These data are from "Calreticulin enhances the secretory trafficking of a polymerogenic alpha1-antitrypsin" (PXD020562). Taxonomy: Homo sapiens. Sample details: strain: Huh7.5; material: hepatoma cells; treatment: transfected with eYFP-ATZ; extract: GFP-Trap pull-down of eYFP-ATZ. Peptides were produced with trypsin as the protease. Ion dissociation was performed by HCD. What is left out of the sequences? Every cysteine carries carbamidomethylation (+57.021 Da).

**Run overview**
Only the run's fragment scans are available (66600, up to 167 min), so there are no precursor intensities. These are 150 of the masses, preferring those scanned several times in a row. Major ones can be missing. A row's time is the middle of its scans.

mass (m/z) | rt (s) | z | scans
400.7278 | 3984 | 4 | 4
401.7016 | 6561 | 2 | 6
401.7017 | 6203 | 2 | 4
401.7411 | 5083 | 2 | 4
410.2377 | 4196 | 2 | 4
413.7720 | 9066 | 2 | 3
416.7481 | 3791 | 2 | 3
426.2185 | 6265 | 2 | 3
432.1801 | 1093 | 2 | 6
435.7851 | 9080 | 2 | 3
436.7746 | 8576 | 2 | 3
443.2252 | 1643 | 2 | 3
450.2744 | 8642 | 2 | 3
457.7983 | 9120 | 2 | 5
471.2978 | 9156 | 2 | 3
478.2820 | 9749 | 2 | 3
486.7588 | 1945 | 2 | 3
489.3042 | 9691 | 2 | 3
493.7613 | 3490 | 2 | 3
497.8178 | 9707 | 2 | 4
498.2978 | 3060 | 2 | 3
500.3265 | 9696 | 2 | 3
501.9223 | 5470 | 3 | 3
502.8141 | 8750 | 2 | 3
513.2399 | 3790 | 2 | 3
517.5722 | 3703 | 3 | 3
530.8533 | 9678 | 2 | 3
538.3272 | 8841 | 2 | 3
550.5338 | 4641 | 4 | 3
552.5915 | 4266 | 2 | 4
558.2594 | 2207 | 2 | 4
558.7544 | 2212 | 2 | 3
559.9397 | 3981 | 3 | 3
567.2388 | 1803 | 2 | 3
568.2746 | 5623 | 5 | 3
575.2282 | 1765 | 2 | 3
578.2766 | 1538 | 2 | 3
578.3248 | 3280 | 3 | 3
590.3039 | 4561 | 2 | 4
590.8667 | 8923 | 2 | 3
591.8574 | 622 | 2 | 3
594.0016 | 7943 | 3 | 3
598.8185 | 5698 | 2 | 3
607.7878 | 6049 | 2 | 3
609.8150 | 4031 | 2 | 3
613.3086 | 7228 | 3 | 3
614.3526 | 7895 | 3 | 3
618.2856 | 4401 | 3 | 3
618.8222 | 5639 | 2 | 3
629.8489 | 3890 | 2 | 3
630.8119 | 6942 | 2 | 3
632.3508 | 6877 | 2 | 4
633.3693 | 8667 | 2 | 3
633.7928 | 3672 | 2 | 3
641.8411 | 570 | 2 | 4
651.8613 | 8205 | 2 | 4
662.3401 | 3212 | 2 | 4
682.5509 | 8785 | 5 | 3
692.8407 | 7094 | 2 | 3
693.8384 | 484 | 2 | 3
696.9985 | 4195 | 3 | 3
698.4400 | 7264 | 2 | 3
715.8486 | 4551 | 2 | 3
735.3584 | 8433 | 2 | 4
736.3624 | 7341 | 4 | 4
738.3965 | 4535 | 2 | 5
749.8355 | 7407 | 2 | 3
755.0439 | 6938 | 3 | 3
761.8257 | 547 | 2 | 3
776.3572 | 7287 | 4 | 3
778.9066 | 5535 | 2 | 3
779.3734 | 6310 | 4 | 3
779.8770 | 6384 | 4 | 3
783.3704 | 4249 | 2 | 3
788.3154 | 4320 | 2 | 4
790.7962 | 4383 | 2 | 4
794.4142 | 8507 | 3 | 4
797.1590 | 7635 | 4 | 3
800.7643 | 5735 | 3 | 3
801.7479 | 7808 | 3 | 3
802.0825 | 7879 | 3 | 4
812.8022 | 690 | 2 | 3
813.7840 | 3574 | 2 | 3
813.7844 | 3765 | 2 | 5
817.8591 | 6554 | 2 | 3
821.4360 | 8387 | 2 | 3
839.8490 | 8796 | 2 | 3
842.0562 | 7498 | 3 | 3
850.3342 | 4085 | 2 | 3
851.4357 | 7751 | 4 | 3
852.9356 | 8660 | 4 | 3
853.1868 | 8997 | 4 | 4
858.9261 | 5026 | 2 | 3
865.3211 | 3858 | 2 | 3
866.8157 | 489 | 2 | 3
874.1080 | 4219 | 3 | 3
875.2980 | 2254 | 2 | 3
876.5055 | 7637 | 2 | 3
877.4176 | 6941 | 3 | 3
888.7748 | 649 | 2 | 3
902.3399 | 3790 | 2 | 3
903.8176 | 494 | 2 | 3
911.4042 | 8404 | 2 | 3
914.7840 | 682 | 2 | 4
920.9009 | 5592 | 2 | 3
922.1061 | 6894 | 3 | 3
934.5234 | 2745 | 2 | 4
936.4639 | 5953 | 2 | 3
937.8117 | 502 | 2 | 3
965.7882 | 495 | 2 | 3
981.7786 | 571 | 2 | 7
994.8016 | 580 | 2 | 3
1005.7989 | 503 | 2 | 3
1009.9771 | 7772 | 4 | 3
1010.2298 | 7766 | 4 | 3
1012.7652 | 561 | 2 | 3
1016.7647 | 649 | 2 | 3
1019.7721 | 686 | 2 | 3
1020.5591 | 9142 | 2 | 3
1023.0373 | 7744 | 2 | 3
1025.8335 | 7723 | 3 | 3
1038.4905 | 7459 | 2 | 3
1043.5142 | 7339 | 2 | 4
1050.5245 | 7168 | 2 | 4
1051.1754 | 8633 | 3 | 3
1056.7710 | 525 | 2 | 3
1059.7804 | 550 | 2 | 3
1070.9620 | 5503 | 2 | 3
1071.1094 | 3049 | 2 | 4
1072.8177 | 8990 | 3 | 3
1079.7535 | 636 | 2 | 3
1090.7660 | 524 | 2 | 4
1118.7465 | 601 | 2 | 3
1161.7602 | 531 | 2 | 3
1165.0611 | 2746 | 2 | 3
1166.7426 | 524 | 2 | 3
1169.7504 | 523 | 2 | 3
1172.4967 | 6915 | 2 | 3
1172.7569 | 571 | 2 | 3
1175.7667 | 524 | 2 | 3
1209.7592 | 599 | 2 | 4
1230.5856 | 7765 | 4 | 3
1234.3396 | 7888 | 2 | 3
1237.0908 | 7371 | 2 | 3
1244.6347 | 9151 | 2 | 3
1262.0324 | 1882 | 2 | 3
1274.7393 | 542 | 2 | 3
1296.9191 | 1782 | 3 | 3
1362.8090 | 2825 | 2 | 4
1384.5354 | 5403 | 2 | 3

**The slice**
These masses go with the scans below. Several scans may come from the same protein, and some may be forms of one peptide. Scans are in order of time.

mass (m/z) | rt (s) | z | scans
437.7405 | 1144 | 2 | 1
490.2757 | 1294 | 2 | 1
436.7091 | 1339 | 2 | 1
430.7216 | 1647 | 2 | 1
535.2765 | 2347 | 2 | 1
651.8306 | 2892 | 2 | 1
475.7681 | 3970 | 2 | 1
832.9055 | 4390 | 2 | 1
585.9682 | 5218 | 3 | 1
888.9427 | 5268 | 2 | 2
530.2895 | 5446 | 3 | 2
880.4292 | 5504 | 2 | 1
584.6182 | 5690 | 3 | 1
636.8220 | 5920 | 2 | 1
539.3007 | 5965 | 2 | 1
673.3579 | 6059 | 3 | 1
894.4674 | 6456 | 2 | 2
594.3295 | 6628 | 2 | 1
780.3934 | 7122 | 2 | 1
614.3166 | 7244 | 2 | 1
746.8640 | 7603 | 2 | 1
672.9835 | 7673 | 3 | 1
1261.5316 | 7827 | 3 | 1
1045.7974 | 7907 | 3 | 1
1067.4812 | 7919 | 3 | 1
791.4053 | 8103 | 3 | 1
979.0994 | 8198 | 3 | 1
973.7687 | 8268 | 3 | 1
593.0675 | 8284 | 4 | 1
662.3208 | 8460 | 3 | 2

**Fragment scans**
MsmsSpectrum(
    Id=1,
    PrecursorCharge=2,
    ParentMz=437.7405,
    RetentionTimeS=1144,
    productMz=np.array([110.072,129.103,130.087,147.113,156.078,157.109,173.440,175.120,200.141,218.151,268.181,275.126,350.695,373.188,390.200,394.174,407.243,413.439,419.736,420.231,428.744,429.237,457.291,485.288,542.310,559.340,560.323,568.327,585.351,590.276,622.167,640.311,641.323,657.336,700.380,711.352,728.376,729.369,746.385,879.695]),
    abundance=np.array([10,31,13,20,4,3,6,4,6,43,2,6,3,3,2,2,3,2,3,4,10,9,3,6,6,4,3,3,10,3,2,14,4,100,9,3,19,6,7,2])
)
Proposed sequence: RKAEGDAK
Match probability: 0.99
Close rivals: nothing close
Protein: Non-histone chromosomal protein HMG-17 (HMGN2, P05204)
Ions assigned: 657.336 is b6+, 218.151 is y2+, 129.103 is y1-H2O+, 147.113 is y1+, 728.376 is b7+, 640.311 is b6-NH3+, 130.087 is y1-NH3+, 428.744 is prec-H2O++, 700.380 is y7-H2O+, 429.237 is prec-NH3++, 542.310 is b5+, 200.141 is y2-H2O+, 485.288 is b4+, 590.276 is y6+, 711.352 is b7-NH3+, 457.291 is a4+, 390.200 is y4+, 268.181 is b2-NH3+

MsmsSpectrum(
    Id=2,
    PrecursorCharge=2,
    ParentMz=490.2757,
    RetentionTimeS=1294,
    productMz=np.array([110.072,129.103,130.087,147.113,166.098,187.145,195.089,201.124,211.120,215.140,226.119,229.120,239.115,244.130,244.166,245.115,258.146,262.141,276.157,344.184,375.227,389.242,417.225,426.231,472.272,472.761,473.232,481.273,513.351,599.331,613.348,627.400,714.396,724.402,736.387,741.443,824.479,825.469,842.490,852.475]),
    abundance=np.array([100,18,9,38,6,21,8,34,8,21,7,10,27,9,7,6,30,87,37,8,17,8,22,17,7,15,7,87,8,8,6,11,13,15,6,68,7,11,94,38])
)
Proposed sequence: HTNNLRPK
Match probability: 0.99
Close rivals: nothing close
Protein: Ubiquitin-ribosomal protein eL40 fusion protein (UBA52, P62987)
Ions assigned: 110.072 is imm H, 842.490 is y7+, 481.273 is prec-H2O++, 741.443 is y6+, 147.113 is y1+, 239.115 is b2+, 417.225 is b7++, 129.103 is y1-H2O+, 724.402 is y6-NH3+, 627.400 is y5+, 825.469 is y7-NH3+, 130.087 is y1-NH3+, 513.351 is y4+, 211.120 is a2+, 244.166 is y2+, 824.479 is y7-H2O+, 736.387 is b6+

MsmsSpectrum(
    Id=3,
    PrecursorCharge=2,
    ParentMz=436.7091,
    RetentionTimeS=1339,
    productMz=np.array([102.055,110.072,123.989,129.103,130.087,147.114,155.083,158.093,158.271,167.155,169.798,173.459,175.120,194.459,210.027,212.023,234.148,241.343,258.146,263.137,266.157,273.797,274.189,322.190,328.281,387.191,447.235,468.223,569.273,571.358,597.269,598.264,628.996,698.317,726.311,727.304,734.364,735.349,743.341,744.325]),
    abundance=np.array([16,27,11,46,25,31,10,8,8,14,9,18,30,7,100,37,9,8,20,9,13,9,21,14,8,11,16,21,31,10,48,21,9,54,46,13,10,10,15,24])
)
Proposed sequence: KHDSEEK
Match probability: 0.95
Close rivals: nothing close
Protein: Interferon-inducible GTPase 5 (IRGC, Q6NXR0)
Ions assigned: 698.317 is a6+, 597.269 is b5+, 726.311 is b6+, 129.103 is y1-H2O+, 147.114 is y1+, 569.273 is a5+, 110.072 is imm H, 130.087 is y1-NH3+, 744.325 is y6+, 468.223 is b4+, 258.146 is y2-H2O+, 102.055 is imm E, 727.304 is y6-NH3+, 387.191 is y3-H2O+

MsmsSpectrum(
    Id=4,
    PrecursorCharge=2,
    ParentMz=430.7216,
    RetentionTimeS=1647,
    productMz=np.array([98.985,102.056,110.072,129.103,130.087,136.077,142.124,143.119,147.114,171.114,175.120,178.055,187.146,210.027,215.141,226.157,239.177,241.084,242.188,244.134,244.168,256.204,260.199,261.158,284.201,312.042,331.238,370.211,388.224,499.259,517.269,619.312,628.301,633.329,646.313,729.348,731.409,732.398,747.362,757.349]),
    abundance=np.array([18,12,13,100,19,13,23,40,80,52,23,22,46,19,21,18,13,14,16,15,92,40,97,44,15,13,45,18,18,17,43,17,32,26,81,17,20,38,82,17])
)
Proposed sequence: LTEEGSPK
Match probability: 0.99
Close rivals: nothing close
Protein: Protein sel-1 homolog 1 (SEL1L, Q9UBV2)
Ions assigned: 129.103 is y1-H2O+, 244.168 is y2+, 747.362 is y7+, 646.313 is y6+, 147.114 is y1+, 187.146 is a2+, 517.269 is y5+, 628.301 is y6-H2O+, 215.141 is b2+, 130.087 is y1-NH3+, 370.211 is y4-H2O+, 388.224 is y4+, 226.157 is y2-H2O+, 499.259 is y5-H2O+, 729.348 is y7-H2O+, 102.056 is imm E

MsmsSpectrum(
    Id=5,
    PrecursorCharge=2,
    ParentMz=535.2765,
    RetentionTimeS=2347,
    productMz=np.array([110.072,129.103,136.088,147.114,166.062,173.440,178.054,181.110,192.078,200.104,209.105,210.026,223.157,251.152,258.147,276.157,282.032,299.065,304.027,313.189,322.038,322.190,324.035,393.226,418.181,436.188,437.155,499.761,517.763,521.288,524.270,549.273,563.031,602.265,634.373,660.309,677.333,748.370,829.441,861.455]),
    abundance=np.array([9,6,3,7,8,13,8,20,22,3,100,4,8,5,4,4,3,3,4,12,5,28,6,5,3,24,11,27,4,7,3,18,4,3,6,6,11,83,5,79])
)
Proposed sequence: AHIAQLCEK
Match probability: 0.99
Close rivals: nothing close
Protein: Clathrin heavy chain 1 (CLTC, Q00610) (or a close relative)
Ions assigned: 209.105 is b2+, 748.370 is y6+, 861.455 is y7+, 322.190 is b3+, 499.761 is y8++, 436.188 is y3+, 181.110 is a2+, 549.273 is y4+, 313.189 is int(IAQ), 677.333 is y5+, 110.072 is imm H, 223.157 is int(HI-CO), 521.288 is b5+, 147.114 is y1+, 634.373 is b6+, 660.309 is y5-NH3+, 129.103 is y1-H2O+, 251.152 is int(HI), 393.226 is b4+, 276.157 is y2+, 258.147 is y2-H2O+, 200.104 is int(AQ), 418.181 is y3-H2O+

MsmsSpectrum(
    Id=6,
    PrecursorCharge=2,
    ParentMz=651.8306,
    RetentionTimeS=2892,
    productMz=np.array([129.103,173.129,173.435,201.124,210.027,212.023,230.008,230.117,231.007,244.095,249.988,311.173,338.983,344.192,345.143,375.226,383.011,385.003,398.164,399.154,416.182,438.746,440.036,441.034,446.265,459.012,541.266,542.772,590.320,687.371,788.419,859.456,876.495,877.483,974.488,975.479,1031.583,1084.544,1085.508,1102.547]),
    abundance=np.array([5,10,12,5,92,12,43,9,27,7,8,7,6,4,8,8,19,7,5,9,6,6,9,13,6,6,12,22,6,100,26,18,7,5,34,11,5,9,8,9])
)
Proposed sequence: VTQDATPGSALDK
Match probability: 0.99
Close rivals: nothing close
Protein: Hydroxymethylglutaryl-CoA synthase, cytoplasmic (HMGCS1, Q01581)
Ions assigned: 687.371 is y7+, 974.488 is y10+, 788.419 is y8+, 542.772 is y11-H2O++, 859.456 is y9+, 541.266 is int(PGSALD), 173.129 is a2+, 1102.547 is y11+, 1084.544 is y11-H2O+, 230.117 is int(TQ), 375.226 is y3+, 345.143 is int(TQD), 244.095 is int(QD), 311.173 is b3-H2O+, 416.182 is int(TQDA), 590.320 is y6+, 446.265 is y4+, 129.103 is y1-H2O+, 201.124 is b2+, 344.192 is y7++

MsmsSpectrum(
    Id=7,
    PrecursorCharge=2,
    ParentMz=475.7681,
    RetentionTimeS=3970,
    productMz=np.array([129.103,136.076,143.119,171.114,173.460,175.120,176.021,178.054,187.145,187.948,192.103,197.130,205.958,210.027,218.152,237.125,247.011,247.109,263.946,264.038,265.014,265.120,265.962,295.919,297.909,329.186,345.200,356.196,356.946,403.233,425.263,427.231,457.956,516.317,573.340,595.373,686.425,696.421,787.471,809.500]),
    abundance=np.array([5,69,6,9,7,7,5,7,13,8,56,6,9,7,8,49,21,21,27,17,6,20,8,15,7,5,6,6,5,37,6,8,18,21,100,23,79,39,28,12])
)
Proposed sequence: YTIGLGQAK
Match probability: 0.99
Close rivals: nothing close
Protein: Hydroxymethylglutaryl-CoA synthase, cytoplasmic (HMGCS1, Q01581)
Ions assigned: 573.340 is y6+, 686.425 is y7+, 136.076 is imm Y, 237.125 is a2+, 403.233 is y4+, 787.471 is y8+, 516.317 is y5+, 247.109 is b2-H2O+, 265.120 is b2+, 171.114 is int(IG), 218.152 is y2+, 356.196 is int(GLGQ), 143.119 is int(IG-CO), 129.103 is y1-H2O+, 329.186 is y3-NH3+

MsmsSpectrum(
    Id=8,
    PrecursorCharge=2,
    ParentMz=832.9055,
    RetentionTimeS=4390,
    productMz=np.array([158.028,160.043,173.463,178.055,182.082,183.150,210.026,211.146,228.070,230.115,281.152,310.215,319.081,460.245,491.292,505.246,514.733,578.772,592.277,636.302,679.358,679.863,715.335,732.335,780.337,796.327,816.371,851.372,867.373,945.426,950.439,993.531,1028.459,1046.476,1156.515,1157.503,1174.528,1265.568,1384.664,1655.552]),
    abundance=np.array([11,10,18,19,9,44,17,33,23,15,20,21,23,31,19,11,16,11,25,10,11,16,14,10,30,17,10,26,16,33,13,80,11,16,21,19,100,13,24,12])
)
Proposed sequence: KEEEQATETQPIVY
Match probability: 0.99
Close rivals: nothing close
Protein: Clathrin heavy chain 1 (CLTC, Q00610)
Ions assigned: 1174.528 is b10+, 945.426 is b8+, 1384.664 is b12+, 310.215 is int(PIV), 1156.515 is b10-H2O+, 281.152 is y2+, 491.292 is y4+, 1157.503 is b10-NH3+, 514.733 is b9-H2O++, 1046.476 is b9+, 715.335 is b6+, 1028.459 is b9-H2O+, 578.772 is b10-H2O++, 816.371 is b7+, 636.302 is b11++, 182.082 is y1+

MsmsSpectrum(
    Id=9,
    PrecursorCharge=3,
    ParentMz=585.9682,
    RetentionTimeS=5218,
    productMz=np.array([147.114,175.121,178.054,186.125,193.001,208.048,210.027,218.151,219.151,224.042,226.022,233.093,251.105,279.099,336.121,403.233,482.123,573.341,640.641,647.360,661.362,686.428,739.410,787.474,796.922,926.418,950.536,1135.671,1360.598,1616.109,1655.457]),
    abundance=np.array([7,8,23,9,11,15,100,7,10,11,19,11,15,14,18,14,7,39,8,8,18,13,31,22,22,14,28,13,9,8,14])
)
Against scan 7, the neutral mass is about 805.36 Da heavier. Recurring here: that scan's y2+, y4+, y6+, y7+ and y8+.
Proposed sequence: YDGVDAGKYTIGLGQAK
Match probability: 0.99
Close rivals: nothing close
Protein: Hydroxymethylglutaryl-CoA synthase, cytoplasmic (HMGCS1, Q01581)
Ions assigned: 573.341 is y6+, 739.410 is y15++, 950.536 is y9+, 787.474 is y8+, 796.922 is y16++, 336.121 is b3+, 661.362 is y13++, 251.105 is a2+, 403.233 is y4+, 279.099 is b2+, 686.428 is y7+, 186.125 is int(GK), 218.151 is y2+, 147.114 is y1+

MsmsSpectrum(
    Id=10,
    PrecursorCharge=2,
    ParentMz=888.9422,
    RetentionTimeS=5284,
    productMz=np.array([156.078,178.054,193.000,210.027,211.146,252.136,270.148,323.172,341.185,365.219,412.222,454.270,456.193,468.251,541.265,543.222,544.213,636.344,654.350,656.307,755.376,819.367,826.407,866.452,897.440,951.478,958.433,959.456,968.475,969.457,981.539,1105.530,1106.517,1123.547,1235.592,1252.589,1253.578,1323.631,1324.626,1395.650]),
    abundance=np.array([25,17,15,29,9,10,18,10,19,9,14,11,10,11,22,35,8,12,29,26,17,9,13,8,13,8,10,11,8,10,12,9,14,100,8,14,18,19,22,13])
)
Proposed sequence: LPATAAEPEAAVISNGEH
Match probability: 0.99
Close rivals: nothing close
Protein: Hydroxymethylglutaryl-CoA synthase, cytoplasmic (HMGCS1, Q01581)
Ions assigned: 1123.547 is y11+, 543.222 is y5+, 654.350 is b7+, 656.307 is y6+, 156.078 is y1+, 541.265 is int(PATAAE), 1324.626 is y13+ 13C, 1323.631 is y13+, 341.185 is int(PATA), 270.148 is int(PAT), 755.376 is y7+, 1252.589 is y12+, 1106.517 is y11-NH3+, 412.222 is int(PATAA), 897.440 is y9+, 826.407 is y8+, 636.344 is b7-H2O+, 468.251 is int(PEAAV), 454.270 is b5+, 252.136 is int(PAT-H2O), 456.193 is y4+, 211.146 is b2+, 1105.530 is y11-H2O+, 365.219 is b4-H2O+, 951.478 is b10+

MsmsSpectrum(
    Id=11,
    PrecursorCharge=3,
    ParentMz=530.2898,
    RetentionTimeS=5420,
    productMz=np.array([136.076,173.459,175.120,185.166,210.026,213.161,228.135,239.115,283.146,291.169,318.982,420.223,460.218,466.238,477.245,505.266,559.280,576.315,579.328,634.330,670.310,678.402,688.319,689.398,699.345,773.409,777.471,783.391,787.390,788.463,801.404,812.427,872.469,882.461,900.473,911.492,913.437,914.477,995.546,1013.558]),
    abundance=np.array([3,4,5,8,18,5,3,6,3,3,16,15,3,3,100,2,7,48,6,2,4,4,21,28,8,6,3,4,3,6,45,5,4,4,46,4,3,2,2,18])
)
Proposed sequence: KSDIDEIVLVGGSTR
Match probability: 0.99
Close rivals: nothing close
Protein: Endoplasmic reticulum chaperone BiP (HSPA5, P11021)
Ions assigned: 477.245 is y5+, 576.315 is y6+, 900.473 is b8+, 801.404 is b7+, 689.398 is y7+, 688.319 is b6+, 1013.558 is b9+, 420.223 is y4+, 185.166 is int(IV-CO), 559.280 is b5+, 773.409 is a7+, 788.463 is y8+, 213.161 is int(IV), 175.120 is y1+, 783.391 is b7-H2O+, 882.461 is b8-H2O+, 670.310 is b6-H2O+, 460.218 is y5-NH3+, 995.546 is b9-H2O+

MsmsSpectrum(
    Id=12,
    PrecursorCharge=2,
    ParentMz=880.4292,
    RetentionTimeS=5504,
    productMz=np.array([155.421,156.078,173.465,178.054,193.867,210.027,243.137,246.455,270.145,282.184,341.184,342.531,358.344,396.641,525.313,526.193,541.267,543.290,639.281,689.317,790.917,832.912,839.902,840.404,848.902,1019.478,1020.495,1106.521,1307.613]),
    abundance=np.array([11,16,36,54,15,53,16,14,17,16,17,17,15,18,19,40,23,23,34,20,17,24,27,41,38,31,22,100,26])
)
Proposed sequence: LPATAAEPEAAVISN(-nh3)GEH
Match probability: 0.35
Close rivals: anything else (0.65)
Protein: Hydroxymethylglutaryl-CoA synthase, cytoplasmic (HMGCS1, Q01581), if the peptide is right
Ions assigned: 1106.521 is y11+, 526.193 is y5+, 639.281 is y6+, 541.267 is int(PATAAE), 689.317 is y14++, 525.313 is b6+, 270.145 is int(PAT), 341.184 is int(PATA), 282.184 is b3+, 156.078 is y1+

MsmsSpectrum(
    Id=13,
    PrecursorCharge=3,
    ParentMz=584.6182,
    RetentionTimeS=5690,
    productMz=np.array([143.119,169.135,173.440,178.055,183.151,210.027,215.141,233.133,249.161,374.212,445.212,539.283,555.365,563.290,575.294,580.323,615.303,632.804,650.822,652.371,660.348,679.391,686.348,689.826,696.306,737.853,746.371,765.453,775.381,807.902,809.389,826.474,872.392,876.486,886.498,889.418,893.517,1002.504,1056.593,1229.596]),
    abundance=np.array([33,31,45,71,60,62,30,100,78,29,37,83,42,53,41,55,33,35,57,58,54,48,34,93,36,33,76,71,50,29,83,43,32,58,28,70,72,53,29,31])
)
Proposed sequence: M(ox)LLNDFLNDQNRDK
Match probability: 0.99
Close rivals: nothing close
Protein: Hydroxymethylglutaryl-CoA synthase, cytoplasmic (HMGCS1, Q01581)
Ions assigned: 233.133 is a2+, 689.826 is y11++, 539.283 is b5-CH4SO+, 746.371 is y12++, 889.418 is y7+, 660.348 is y5+, 1002.504 is y8+, 563.290 is prec-CH4SO+++, 775.381 is y6+, 575.294 is y9++, 445.212 is y7++, 632.804 is y10++, 737.853 is y12-NH3++, 872.392 is y7-NH3+, 374.212 is b3+

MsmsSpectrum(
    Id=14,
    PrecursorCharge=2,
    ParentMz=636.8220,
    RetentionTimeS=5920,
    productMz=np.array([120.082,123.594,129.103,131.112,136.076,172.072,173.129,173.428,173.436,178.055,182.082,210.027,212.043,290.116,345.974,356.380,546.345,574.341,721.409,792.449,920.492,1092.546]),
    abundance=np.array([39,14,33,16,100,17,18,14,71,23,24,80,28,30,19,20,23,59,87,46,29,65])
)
Proposed sequence: KFNALFAQGNY
Match probability: 0.99
Close rivals: nothing close
Protein: Clathrin heavy chain 1 (CLTC, Q00610)
Ions assigned: 136.076 is imm Y, 721.409 is b6+, 574.341 is b5+, 792.449 is b7+, 120.082 is imm F, 920.492 is b8+, 182.082 is y1+, 546.345 is a5+, 172.072 is int(GN)

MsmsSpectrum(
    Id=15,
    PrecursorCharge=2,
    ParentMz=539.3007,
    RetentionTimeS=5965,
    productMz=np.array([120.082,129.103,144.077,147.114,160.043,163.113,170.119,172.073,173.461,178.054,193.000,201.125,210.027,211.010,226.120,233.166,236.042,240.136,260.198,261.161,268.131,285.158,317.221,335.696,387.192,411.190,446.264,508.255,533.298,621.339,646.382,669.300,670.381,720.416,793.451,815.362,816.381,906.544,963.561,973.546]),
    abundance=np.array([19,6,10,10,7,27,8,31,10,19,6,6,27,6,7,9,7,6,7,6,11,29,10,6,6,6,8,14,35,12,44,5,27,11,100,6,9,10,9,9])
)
Proposed sequence: NGLFLSEGLK
Match probability: 0.99
Close rivals: nothing close
Protein: Alpha-1-antitrypsin (SERPINA1, P01009)
Ions assigned: 793.451 is y7+, 646.382 is y6+, 533.298 is y5+, 172.073 is b2+, 285.158 is b3+, 120.082 is imm F, 268.131 is b3-NH3+, 906.544 is y8+, 317.221 is y3+, 144.077 is a2+, 147.114 is y1+, 963.561 is y9+, 233.166 is int(LF-CO), 446.264 is y4+, 260.198 is y2+, 129.103 is y1-H2O+, 201.125 is int(LS), 261.161 is int(LF), 387.192 is int(LSEG)

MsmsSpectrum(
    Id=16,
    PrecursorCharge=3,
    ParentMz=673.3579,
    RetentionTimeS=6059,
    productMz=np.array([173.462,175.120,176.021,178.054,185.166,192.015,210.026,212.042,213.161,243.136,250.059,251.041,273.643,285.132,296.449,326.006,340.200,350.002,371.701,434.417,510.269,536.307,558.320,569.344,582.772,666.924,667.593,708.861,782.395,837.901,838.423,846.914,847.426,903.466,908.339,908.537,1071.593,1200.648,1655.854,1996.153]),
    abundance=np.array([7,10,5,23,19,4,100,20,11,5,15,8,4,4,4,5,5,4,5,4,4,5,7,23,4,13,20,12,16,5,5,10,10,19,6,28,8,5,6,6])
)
Proposed sequence: LVIEFSEEYPNKPPTVR
Match probability: 0.99
Close rivals: nothing close
Protein: Ubiquitin-conjugating enzyme E2 B (UBE2B, P63146)
Ions assigned: 908.537 is y8+, 569.344 is y5+, 185.166 is a2+, 903.466 is y15++, 782.395 is y13++, 708.861 is y12++, 213.161 is b2+, 175.120 is y1+, 846.914 is y14++, 1071.593 is y9+, 340.200 is int(PNK), 1200.648 is y10+, 838.423 is y14-NH3++, 837.901 is y14-H2O++, 536.307 is y9++

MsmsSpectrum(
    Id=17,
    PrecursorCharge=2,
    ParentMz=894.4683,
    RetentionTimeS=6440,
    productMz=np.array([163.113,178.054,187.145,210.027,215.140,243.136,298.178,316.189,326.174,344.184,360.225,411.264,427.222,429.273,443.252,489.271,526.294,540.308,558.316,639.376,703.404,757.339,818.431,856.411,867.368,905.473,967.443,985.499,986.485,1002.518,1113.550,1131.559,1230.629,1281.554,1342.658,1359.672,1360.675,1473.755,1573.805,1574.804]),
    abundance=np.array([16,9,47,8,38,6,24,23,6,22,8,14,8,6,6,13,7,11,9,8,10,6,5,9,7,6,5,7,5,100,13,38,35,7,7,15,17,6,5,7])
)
Proposed sequence: TITLEVEPSDTIENVK
Match probability: 0.99
Close rivals: nothing close
Protein: Ubiquitin-ribosomal protein eL40 fusion protein (UBA52, P62987) (or a close relative)
Ions assigned: 1002.518 is y9+, 187.145 is a2+, 215.140 is b2+, 1131.559 is y10+, 1230.629 is y11+, 298.178 is b3-H2O+, 316.189 is b3+, 344.184 is int(TLE), 1360.675 is y12+ 13C, 1359.672 is y12+, 411.264 is b4-H2O+, 1113.550 is y10-H2O+, 489.271 is y4+, 540.308 is b5-H2O+, 703.404 is y6+, 558.316 is b5+, 360.225 is y3+, 639.376 is b6-H2O+, 1574.804 is y14+ 13C, 326.174 is int(VEP), 243.136 is int(LE), 443.252 is int(TLEV), 429.273 is b4+, 1573.805 is y14+, 818.431 is y7+

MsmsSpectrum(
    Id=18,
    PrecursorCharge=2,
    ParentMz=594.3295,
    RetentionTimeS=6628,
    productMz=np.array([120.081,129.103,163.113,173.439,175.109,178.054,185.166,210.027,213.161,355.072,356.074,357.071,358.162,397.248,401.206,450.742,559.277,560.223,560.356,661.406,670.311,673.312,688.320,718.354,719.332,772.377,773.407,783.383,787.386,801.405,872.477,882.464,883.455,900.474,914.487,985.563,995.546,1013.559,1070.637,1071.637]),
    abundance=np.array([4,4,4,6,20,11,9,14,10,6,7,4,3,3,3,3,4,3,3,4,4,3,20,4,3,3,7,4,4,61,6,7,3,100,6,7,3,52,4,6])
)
Relative to scan 11, this peptide measures about 401.20 Da lighter. Recurring here: that scan's b5+, b6+, b7+, b8+ and b9+. Shifted by that mass: scan 11's y6+ to 175.109 (y2+ here).
Proposed sequence: KSDIDEIVLVG
Match probability: 0.99
Close rivals: nothing close
Protein: Endoplasmic reticulum chaperone BiP (HSPA5, P11021)
Ions assigned: 900.474 is b8+, 801.405 is b7+, 1013.559 is b9+, 175.109 is y2+, 688.320 is b6+, 213.161 is int(IV), 185.166 is int(IV-CO), 985.563 is a9+, 882.464 is b8-H2O+, 773.407 is a7+, 872.477 is a8+, 559.277 is b5+, 670.311 is b6-H2O+, 995.546 is b9-H2O+, 883.455 is b8-NH3+, 358.162 is int(IDE), 450.742 is b8++, 401.206 is b7++

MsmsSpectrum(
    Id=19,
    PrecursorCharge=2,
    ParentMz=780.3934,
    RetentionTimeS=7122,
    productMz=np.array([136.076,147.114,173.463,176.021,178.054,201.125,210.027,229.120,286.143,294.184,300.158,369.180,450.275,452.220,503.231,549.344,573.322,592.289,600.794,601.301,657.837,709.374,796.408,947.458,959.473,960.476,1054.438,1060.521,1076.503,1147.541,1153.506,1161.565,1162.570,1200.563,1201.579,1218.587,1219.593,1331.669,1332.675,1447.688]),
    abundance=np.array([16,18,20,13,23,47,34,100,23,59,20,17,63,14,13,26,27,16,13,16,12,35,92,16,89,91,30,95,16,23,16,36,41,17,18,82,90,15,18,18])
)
Proposed sequence: IDLGTTYSCVGVFK
Match probability: 0.99
Close rivals: nothing close
Protein: Endoplasmic reticulum chaperone BiP (HSPA5, P11021)
Ions assigned: 229.120 is b2+, 1060.521 is y9+, 796.408 is y7+, 960.476 is y8+ 13C, 1219.593 is y11+ 13C, 959.473 is y8+, 1218.587 is y11+, 450.275 is y4+, 294.184 is y2+, 201.125 is a2+, 1162.570 is y10+ 13C, 1161.565 is y10+, 709.374 is y6+, 549.344 is y5+, 286.143 is int(DLG), 147.114 is y1+, 1332.675 is y12+ 13C, 601.301 is y11-H2O++ 13C, 136.076 is imm Y, 1331.669 is y12+, 600.794 is y11-H2O++

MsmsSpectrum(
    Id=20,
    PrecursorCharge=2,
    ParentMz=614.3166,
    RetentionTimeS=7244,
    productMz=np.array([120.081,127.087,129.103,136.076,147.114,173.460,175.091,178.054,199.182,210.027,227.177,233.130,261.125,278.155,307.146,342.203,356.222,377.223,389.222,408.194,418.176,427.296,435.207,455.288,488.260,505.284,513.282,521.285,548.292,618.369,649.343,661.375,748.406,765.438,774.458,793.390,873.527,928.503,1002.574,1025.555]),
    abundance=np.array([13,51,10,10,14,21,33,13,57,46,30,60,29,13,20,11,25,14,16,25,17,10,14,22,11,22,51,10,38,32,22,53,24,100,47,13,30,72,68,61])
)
Proposed sequence: AMPYFIQVMK
Match probability: 0.99
Close rivals: nothing close
Protein: Clathrin heavy chain 1 (CLTC, Q00610)
Ions assigned: 765.438 is y6+, 928.503 is y7+, 1025.555 is y8+, 233.130 is int(PY-CO), 513.282 is y8++, 175.091 is a2+, 618.369 is y5+, 261.125 is int(PY), 408.194 is int(PYF), 748.406 is y6-NH3+, 649.343 is int(PYFIQ), 505.284 is y4+, 389.222 is int(FIQ), 147.114 is y1+, 377.223 is y3+, 278.155 is y2+, 120.081 is imm F, 488.260 is y4-NH3+, 136.076 is imm Y, 129.103 is y1-H2O+

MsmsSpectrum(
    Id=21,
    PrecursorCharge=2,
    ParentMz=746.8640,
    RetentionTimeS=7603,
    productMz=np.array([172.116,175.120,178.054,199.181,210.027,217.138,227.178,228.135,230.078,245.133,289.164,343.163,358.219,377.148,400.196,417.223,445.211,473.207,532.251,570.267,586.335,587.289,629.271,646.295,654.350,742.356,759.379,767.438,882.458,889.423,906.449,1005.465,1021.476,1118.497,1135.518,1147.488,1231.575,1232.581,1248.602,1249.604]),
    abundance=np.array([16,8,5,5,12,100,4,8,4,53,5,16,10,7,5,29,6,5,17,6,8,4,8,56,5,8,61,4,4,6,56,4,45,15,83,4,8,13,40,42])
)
Proposed sequence: MLLNDFLNDQNR
Match probability: 0.99
Close rivals: nothing close
Protein: Hydroxymethylglutaryl-CoA synthase, cytoplasmic (HMGCS1, Q01581)
Ions assigned: 217.138 is a2+, 1135.518 is y9+, 759.379 is y6+, 646.295 is y5+, 906.449 is y7+, 245.133 is b2+, 1021.476 is y8+, 1249.604 is y10+ 13C, 1248.602 is y10+, 417.223 is y3+, 532.251 is y4+, 343.163 is int(LND), 1118.497 is y9-NH3+, 358.219 is b3+, 228.135 is int(LN), 1231.575 is y10-NH3+, 742.356 is y6-NH3+, 629.271 is y5-NH3+, 175.120 is y1+, 377.148 is int(NDF), 570.267 is b5-NH3+, 445.211 is y7-NH3++, 889.423 is y7-NH3+, 289.164 is y2+, 400.196 is y3-NH3+, 199.181 is int(LL-CO), 230.078 is int(ND), 587.289 is b5+, 227.178 is int(LL)

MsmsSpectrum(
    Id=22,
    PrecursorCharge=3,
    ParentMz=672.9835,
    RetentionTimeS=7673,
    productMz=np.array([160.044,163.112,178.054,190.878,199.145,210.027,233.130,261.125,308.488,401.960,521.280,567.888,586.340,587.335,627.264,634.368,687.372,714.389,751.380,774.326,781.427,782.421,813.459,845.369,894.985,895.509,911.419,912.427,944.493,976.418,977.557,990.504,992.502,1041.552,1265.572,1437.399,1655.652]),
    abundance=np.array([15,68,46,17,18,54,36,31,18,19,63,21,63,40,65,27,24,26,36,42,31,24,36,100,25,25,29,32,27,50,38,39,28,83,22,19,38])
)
Proposed sequence: HNIM(ox)DFAMPYFIQVM(ox)K
Match probability: 0.99
Close rivals: nothing close
Protein: Clathrin heavy chain 1 (CLTC, Q00610)
Ions assigned: 845.369 is b7+, 1041.552 is y8+, 627.264 is b5+, 521.280 is y4+, 976.418 is b8+, 774.326 is b6+, 977.557 is y8-CH4SO+, 781.427 is y6+, 944.493 is y7+, 634.368 is y5+

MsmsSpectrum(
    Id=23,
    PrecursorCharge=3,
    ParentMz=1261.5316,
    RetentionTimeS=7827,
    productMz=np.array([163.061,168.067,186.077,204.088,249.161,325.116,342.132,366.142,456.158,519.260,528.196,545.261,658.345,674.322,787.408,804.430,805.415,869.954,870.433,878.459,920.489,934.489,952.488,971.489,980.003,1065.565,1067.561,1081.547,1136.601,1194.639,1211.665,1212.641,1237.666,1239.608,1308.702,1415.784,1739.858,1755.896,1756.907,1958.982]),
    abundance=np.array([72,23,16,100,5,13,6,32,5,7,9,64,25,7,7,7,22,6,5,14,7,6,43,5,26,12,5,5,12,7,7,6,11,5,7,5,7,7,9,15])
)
Proposed sequence: YLGN(HexNAc2Hex10)ATAIFFLPDEGK
Match probability: 0.90
Close rivals: nothing close
Protein: Alpha-1-antitrypsin (SERPINA1, P01009)
Ions assigned: 204.088 is ox HexNAc, 545.261 is y5+, 952.488 is y8+, 366.142 is ox HexHexNAc, 980.003 is Y1++, 658.345 is y6+, 168.067 is ox HexNAc-2H2O, 805.415 is y7+, 186.077 is ox HexNAc-H2O, 1958.982 is Y1+, 878.459 is Y0++, 1136.601 is y10+, 1065.565 is y9+, 1237.666 is y11+, 528.196 is ox Hex2HexNAc, 1756.907 is Y0+ 13C, 1211.665 is b11+, 674.322 is b7-NH3+, 1755.896 is Y0+, 804.430 is b8+, 519.260 is b5+, 787.408 is b8-NH3+, 1194.639 is b11-NH3+, 1308.702 is b12+, 342.132 is int(PDE), 249.161 is a2+, 1081.547 is b10-NH3+

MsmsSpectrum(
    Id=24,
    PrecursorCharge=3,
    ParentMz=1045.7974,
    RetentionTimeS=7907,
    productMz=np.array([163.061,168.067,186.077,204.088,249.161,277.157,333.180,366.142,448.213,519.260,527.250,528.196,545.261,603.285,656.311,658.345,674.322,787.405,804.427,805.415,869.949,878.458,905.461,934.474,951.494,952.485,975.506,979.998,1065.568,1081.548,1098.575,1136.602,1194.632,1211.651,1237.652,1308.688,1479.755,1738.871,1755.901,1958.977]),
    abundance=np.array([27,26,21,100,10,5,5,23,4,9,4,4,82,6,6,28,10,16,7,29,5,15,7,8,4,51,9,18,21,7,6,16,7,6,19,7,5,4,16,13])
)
Proposed sequence: YLGN(HexNAc2Hex6)ATAIFFLPDEGK via the M+1 peak
Match probability: 0.90
Close rivals: nothing close
Protein: Alpha-1-antitrypsin (SERPINA1, P01009)
Ions assigned: 204.088 is ox HexNAc, 545.261 is y5+, 952.485 is y8+, 805.415 is y7+, 658.345 is y6+, 168.067 is ox HexNAc-2H2O, 366.142 is ox HexHexNAc, 186.077 is ox HexNAc-H2O, 1065.568 is y9+, 1237.652 is y11+, 979.998 is Y1++, 1136.602 is y10+, 1755.901 is Y0+, 787.405 is b8-NH3+, 878.458 is Y0++, 1958.977 is Y1+, 674.322 is b7-NH3+, 249.161 is a2+, 519.260 is b5+, 934.474 is b9-NH3+, 1194.632 is b11-NH3+, 1081.548 is b10-NH3+, 804.427 is b8+, 1098.575 is b10+, 1211.651 is b11+, 603.285 is b6-NH3+, 1479.755 is y14+, 333.180 is y3+, 277.157 is b2+, 528.196 is ox Hex2HexNAc, 527.250 is y5-H2O+, 951.494 is b9+

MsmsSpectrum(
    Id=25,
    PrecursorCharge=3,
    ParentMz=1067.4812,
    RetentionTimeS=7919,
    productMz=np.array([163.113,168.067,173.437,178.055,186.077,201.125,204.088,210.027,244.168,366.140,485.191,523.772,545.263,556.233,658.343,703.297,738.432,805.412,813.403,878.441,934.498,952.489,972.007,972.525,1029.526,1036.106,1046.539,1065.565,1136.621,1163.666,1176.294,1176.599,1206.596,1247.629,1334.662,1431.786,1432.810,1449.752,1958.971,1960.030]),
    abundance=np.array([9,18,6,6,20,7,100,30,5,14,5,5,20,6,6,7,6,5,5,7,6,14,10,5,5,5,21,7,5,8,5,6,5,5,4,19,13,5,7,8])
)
Proposed sequence: YLGNATAIFFLPDEGK carrying about 1445 Da of N-glycan of unsettled composition
Match probability: 0.90
Close rivals: nothing close
Protein: Alpha-1-antitrypsin (SERPINA1, P01009)
Ions assigned: 204.088 is ox HexNAc, 186.077 is ox HexNAc-H2O, 545.263 is y5+, 168.067 is ox HexNAc-2H2O, 952.489 is y8+, 366.140 is ox HexHexNAc, 1958.971 is Y1+, 878.441 is Y0++, 1065.565 is y9+, 658.343 is y6+, 805.412 is y7+, 1136.621 is y10+

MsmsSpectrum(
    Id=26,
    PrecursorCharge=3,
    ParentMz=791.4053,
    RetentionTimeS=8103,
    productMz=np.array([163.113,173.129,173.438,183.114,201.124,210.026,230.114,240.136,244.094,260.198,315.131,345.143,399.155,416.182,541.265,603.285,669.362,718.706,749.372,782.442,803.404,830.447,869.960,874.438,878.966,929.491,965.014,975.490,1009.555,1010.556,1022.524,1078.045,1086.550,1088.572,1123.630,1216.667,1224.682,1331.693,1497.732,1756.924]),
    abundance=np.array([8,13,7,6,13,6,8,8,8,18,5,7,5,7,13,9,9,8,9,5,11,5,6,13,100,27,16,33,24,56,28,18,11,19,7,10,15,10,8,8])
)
Proposed sequence: none found

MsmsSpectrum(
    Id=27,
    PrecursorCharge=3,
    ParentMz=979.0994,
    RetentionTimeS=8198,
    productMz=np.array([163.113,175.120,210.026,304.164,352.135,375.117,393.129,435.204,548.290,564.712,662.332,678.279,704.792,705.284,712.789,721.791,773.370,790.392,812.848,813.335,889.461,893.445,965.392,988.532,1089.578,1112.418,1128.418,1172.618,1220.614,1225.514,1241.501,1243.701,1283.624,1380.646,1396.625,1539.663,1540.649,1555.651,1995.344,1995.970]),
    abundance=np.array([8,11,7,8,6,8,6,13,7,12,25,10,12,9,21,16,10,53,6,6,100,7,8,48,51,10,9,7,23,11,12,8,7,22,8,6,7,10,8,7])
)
Proposed sequence: M(ox)GFCTDREDINSLCMTVVQNLMER
Match probability: 0.99
Close rivals: nothing close
Protein: Hydroxymethylglutaryl-CoA synthase, cytoplasmic (HMGCS1, Q01581)
Ions assigned: 889.461 is y7+, 790.392 is y6+, 1089.578 is y9+, 988.532 is y8+, 662.332 is y5+, 1220.614 is y10+, 1380.646 is y11+, 712.789 is b12-H2O++, 721.791 is b12++, 435.204 is y3+, 564.712 is b9++, 1241.501 is b10+, 175.120 is y1+, 773.370 is y6-NH3+, 678.279 is b11++, 1555.651 is b13+, 1128.418 is b9+, 375.117 is int(CMT-H2O), 965.392 is b16-H2O++, 304.164 is y2+, 548.290 is y4+, 352.135 is b3+, 393.129 is int(CMT)

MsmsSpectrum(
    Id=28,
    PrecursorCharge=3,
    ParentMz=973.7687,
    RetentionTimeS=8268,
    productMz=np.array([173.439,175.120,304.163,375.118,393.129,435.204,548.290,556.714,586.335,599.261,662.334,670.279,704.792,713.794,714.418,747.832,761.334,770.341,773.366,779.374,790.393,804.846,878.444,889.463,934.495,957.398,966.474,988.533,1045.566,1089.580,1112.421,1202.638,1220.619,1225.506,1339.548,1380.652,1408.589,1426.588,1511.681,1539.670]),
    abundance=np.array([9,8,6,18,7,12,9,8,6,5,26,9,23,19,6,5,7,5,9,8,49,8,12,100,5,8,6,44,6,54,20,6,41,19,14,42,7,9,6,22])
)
Relative to scan 27, the neutral mass is about 15.99 Da lighter. The peaks in common include that scan's y4+, y5+, y6+, y7+, y8+, y9+, y10+ and y11+. Moved by the same mass, divided by the ion's charge: that scan's b9+ to 1112.421, b9++ to 556.714, b10+ to 1225.506, b11++ to 670.279, b12++ to 713.794.
Proposed sequence: MGFCTDREDINSLCMTVVQNLMER
Match probability: 0.99
Close rivals: nothing close
Protein: Hydroxymethylglutaryl-CoA synthase, cytoplasmic (HMGCS1, Q01581)
Ions assigned: 889.463 is y7+, 1089.580 is y9+, 790.393 is y6+, 988.533 is y8+, 1380.652 is y11+, 1220.619 is y10+, 662.334 is y5+, 704.792 is b12-H2O++, 1539.670 is b13+, 1112.421 is b9+, 1225.506 is b10+, 713.794 is b12++, 375.118 is int(CMT-H2O), 1339.548 is b11+, 435.204 is y3+, 1426.588 is b12+, 773.366 is y6-NH3+, 670.279 is b11++, 548.290 is y4+, 175.120 is y1+, 957.398 is b16-H2O++, 556.714 is b9++, 761.334 is b13-H2O++, 393.129 is int(CMT), 304.163 is y2+, 1511.681 is a13+, 770.341 is b13++

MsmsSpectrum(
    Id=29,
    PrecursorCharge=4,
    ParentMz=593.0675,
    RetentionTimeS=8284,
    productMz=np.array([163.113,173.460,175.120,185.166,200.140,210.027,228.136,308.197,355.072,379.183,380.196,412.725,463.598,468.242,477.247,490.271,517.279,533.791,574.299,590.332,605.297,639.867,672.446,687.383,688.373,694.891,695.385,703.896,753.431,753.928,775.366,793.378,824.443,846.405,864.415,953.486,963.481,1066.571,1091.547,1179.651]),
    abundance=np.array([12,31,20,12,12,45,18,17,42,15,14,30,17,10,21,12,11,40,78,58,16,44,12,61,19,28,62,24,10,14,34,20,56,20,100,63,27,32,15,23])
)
Proposed sequence: KFDVN(deam)TSAVQVLIEHIGNLDR
Match probability: 0.98
Close rivals: nothing close
Protein: Clathrin heavy chain 1 (CLTC, Q00610)
Ions assigned: 864.415 is b8+, 574.299 is y5+, 953.486 is y8+, 695.385 is y12-NH3++, 687.383 is y6+, 590.332 is y10++, 824.443 is y7+, 639.867 is y11++, 533.791 is y9++, 775.366 is b7-H2O+, 1066.571 is y9+, 412.725 is y7++, 694.891 is y12-H2O++, 963.481 is b9+, 703.896 is y12++, 1179.651 is y10+, 477.247 is y8++, 175.120 is y1+, 793.378 is b7+, 846.405 is b8-H2O+, 228.136 is int(VQ), 605.297 is b5+, 1091.547 is b10+, 753.928 is y13++ 13C, 380.196 is int(IEH), 200.140 is int(VQ-CO), 490.271 is b4+, 517.279 is y4+, 753.431 is y13++, 468.242 is y8-H2O++

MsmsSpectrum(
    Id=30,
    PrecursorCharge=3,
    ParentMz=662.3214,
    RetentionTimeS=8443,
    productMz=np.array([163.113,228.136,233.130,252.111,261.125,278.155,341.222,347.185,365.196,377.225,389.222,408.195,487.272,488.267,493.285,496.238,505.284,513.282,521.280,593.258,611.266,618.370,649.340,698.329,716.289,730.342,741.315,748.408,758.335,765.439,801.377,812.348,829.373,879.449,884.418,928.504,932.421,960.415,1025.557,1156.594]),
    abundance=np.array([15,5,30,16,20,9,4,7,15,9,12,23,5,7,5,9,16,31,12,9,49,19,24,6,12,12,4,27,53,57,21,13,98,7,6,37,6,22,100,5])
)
Compared with scan 20, the neutral mass is about 757.32 Da heavier. The peaks in common include scan 20's y2+, y3+, y4+, y5+, y6+, y7+, y8+ and y8++.
Proposed sequence: HNIMDFAMPYFIQVMK
Match probability: 0.99
Close rivals: nothing close
Protein: Clathrin heavy chain 1 (CLTC, Q00610)
Ions assigned: 1025.557 is y8+, 829.373 is b7+, 765.439 is y6+, 758.335 is b6+, 611.266 is b5+, 928.504 is y7+, 513.282 is y8++, 233.130 is int(PY-CO), 748.408 is y6-NH3+, 649.340 is int(PYFIQ), 408.195 is int(PYF), 960.415 is b8+, 801.377 is a7+, 261.125 is int(PY), 618.370 is y5+, 505.284 is y4+, 252.111 is b2+, 365.196 is b3+, 812.348 is b7-NH3+, 389.222 is int(FIQ), 521.280 is int(PYFI), 730.342 is a6+, 496.238 is b4+, 278.155 is y2+, 377.225 is y3+, 593.258 is b5-H2O+, 347.185 is b3-H2O+, 932.421 is a8+, 1156.594 is y9+, 487.272 is y4-H2O+, 228.136 is int(NI), 741.315 is b6-NH3+, 341.222 is int(IQV)

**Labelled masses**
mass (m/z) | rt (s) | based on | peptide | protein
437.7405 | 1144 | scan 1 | RKAEGDAK | HMGN2
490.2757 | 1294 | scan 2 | HTNNLRPK | UBA52
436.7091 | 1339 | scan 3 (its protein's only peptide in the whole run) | KHDSEEK | IRGC (rests on one peptide)
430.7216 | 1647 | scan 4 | LTEEGSPK | SEL1L
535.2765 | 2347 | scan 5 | AHIAQLCEK | CLTC (or a close relative)
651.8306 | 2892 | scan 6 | VTQDATPGSALDK | HMGCS1
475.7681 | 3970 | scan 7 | YTIGLGQAK | HMGCS1
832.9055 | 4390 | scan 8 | KEEEQATETQPIVY | CLTC
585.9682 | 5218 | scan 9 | YDGVDAGKYTIGLGQAK | HMGCS1
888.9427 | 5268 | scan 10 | LPATAAEPEAAVISNGEH | HMGCS1
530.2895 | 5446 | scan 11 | KSDIDEIVLVGGSTR | HSPA5
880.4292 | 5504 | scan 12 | LPATAAEPEAAVISN(-nh3)GEH (only a guess) | HMGCS1, if the peptide is right
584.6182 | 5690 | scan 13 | M(ox)LLNDFLNDQNRDK | HMGCS1
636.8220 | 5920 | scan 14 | KFNALFAQGNY | CLTC
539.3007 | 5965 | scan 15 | NGLFLSEGLK | SERPINA1
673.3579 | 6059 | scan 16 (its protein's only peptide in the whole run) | LVIEFSEEYPNKPPTVR | UBE2B (rests on one peptide)
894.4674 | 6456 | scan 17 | TITLEVEPSDTIENVK | UBA52 (or a close relative)
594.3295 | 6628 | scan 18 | KSDIDEIVLVG | HSPA5
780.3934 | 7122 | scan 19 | IDLGTTYSCVGVFK | HSPA5
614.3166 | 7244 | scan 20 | AMPYFIQVMK | CLTC
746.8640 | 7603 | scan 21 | MLLNDFLNDQNR | HMGCS1
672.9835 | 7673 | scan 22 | HNIM(ox)DFAMPYFIQVM(ox)K | CLTC
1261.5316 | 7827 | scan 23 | YLGN(HexNAc2Hex10)ATAIFFLPDEGK | SERPINA1
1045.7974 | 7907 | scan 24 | YLGN(HexNAc2Hex6)ATAIFFLPDEGK via the M+1 peak | SERPINA1
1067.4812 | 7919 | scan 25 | YLGNATAIFFLPDEGK plus an N-glycan near 1445 Da; its composition is open | SERPINA1
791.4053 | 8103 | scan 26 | unknown | -
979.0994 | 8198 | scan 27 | M(ox)GFCTDREDINSLCMTVVQNLMER | HMGCS1
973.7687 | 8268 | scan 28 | MGFCTDREDINSLCMTVVQNLMER | HMGCS1
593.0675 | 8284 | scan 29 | KFDVN(deam)TSAVQVLIEHIGNLDR | CLTC
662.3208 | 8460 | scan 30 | HNIMDFAMPYFIQVMK | CLTC

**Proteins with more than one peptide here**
- Scans 2 and 17: 2 peptides of Ubiquitin-ribosomal protein eL40 fusion protein (UBA52, P62987). These scans cover residues 12-27 and 117-124 of its 128 residues. 1 of the peptides could also come from a close relative.
- Scans 5, 8, 14, 20, 22, 29 and 30: 6 peptides of Clathrin heavy chain 1 (CLTC, Q00610). These scans cover residues 367-377, 611-619, 1074-1094, 1589-1604 and 1621-1634 of its 1675 residues. 1 of the peptides could also come from a close relative.
- Scans 6, 7, 9, 10, 13, 21, 27 and 28: 7 peptides of Hydroxymethylglutaryl-CoA synthase, cytoplasmic (HMGCS1, Q01581). These scans cover residues 39-79, 278-291, 388-400 and 503-520 of its 520 residues. Scan 12 may belong here too.
- Scans 11, 18 and 19: 3 peptides of Endoplasmic reticulum chaperone BiP (HSPA5, P11021). These scans cover residues 33-46 and 353-367 of its 654 residues.
- Scans 15, 23, 24 and 25: 2 peptides of Alpha-1-antitrypsin (SERPINA1, P01009). These scans cover residues 140-149 and 268-283 of its 418 residues.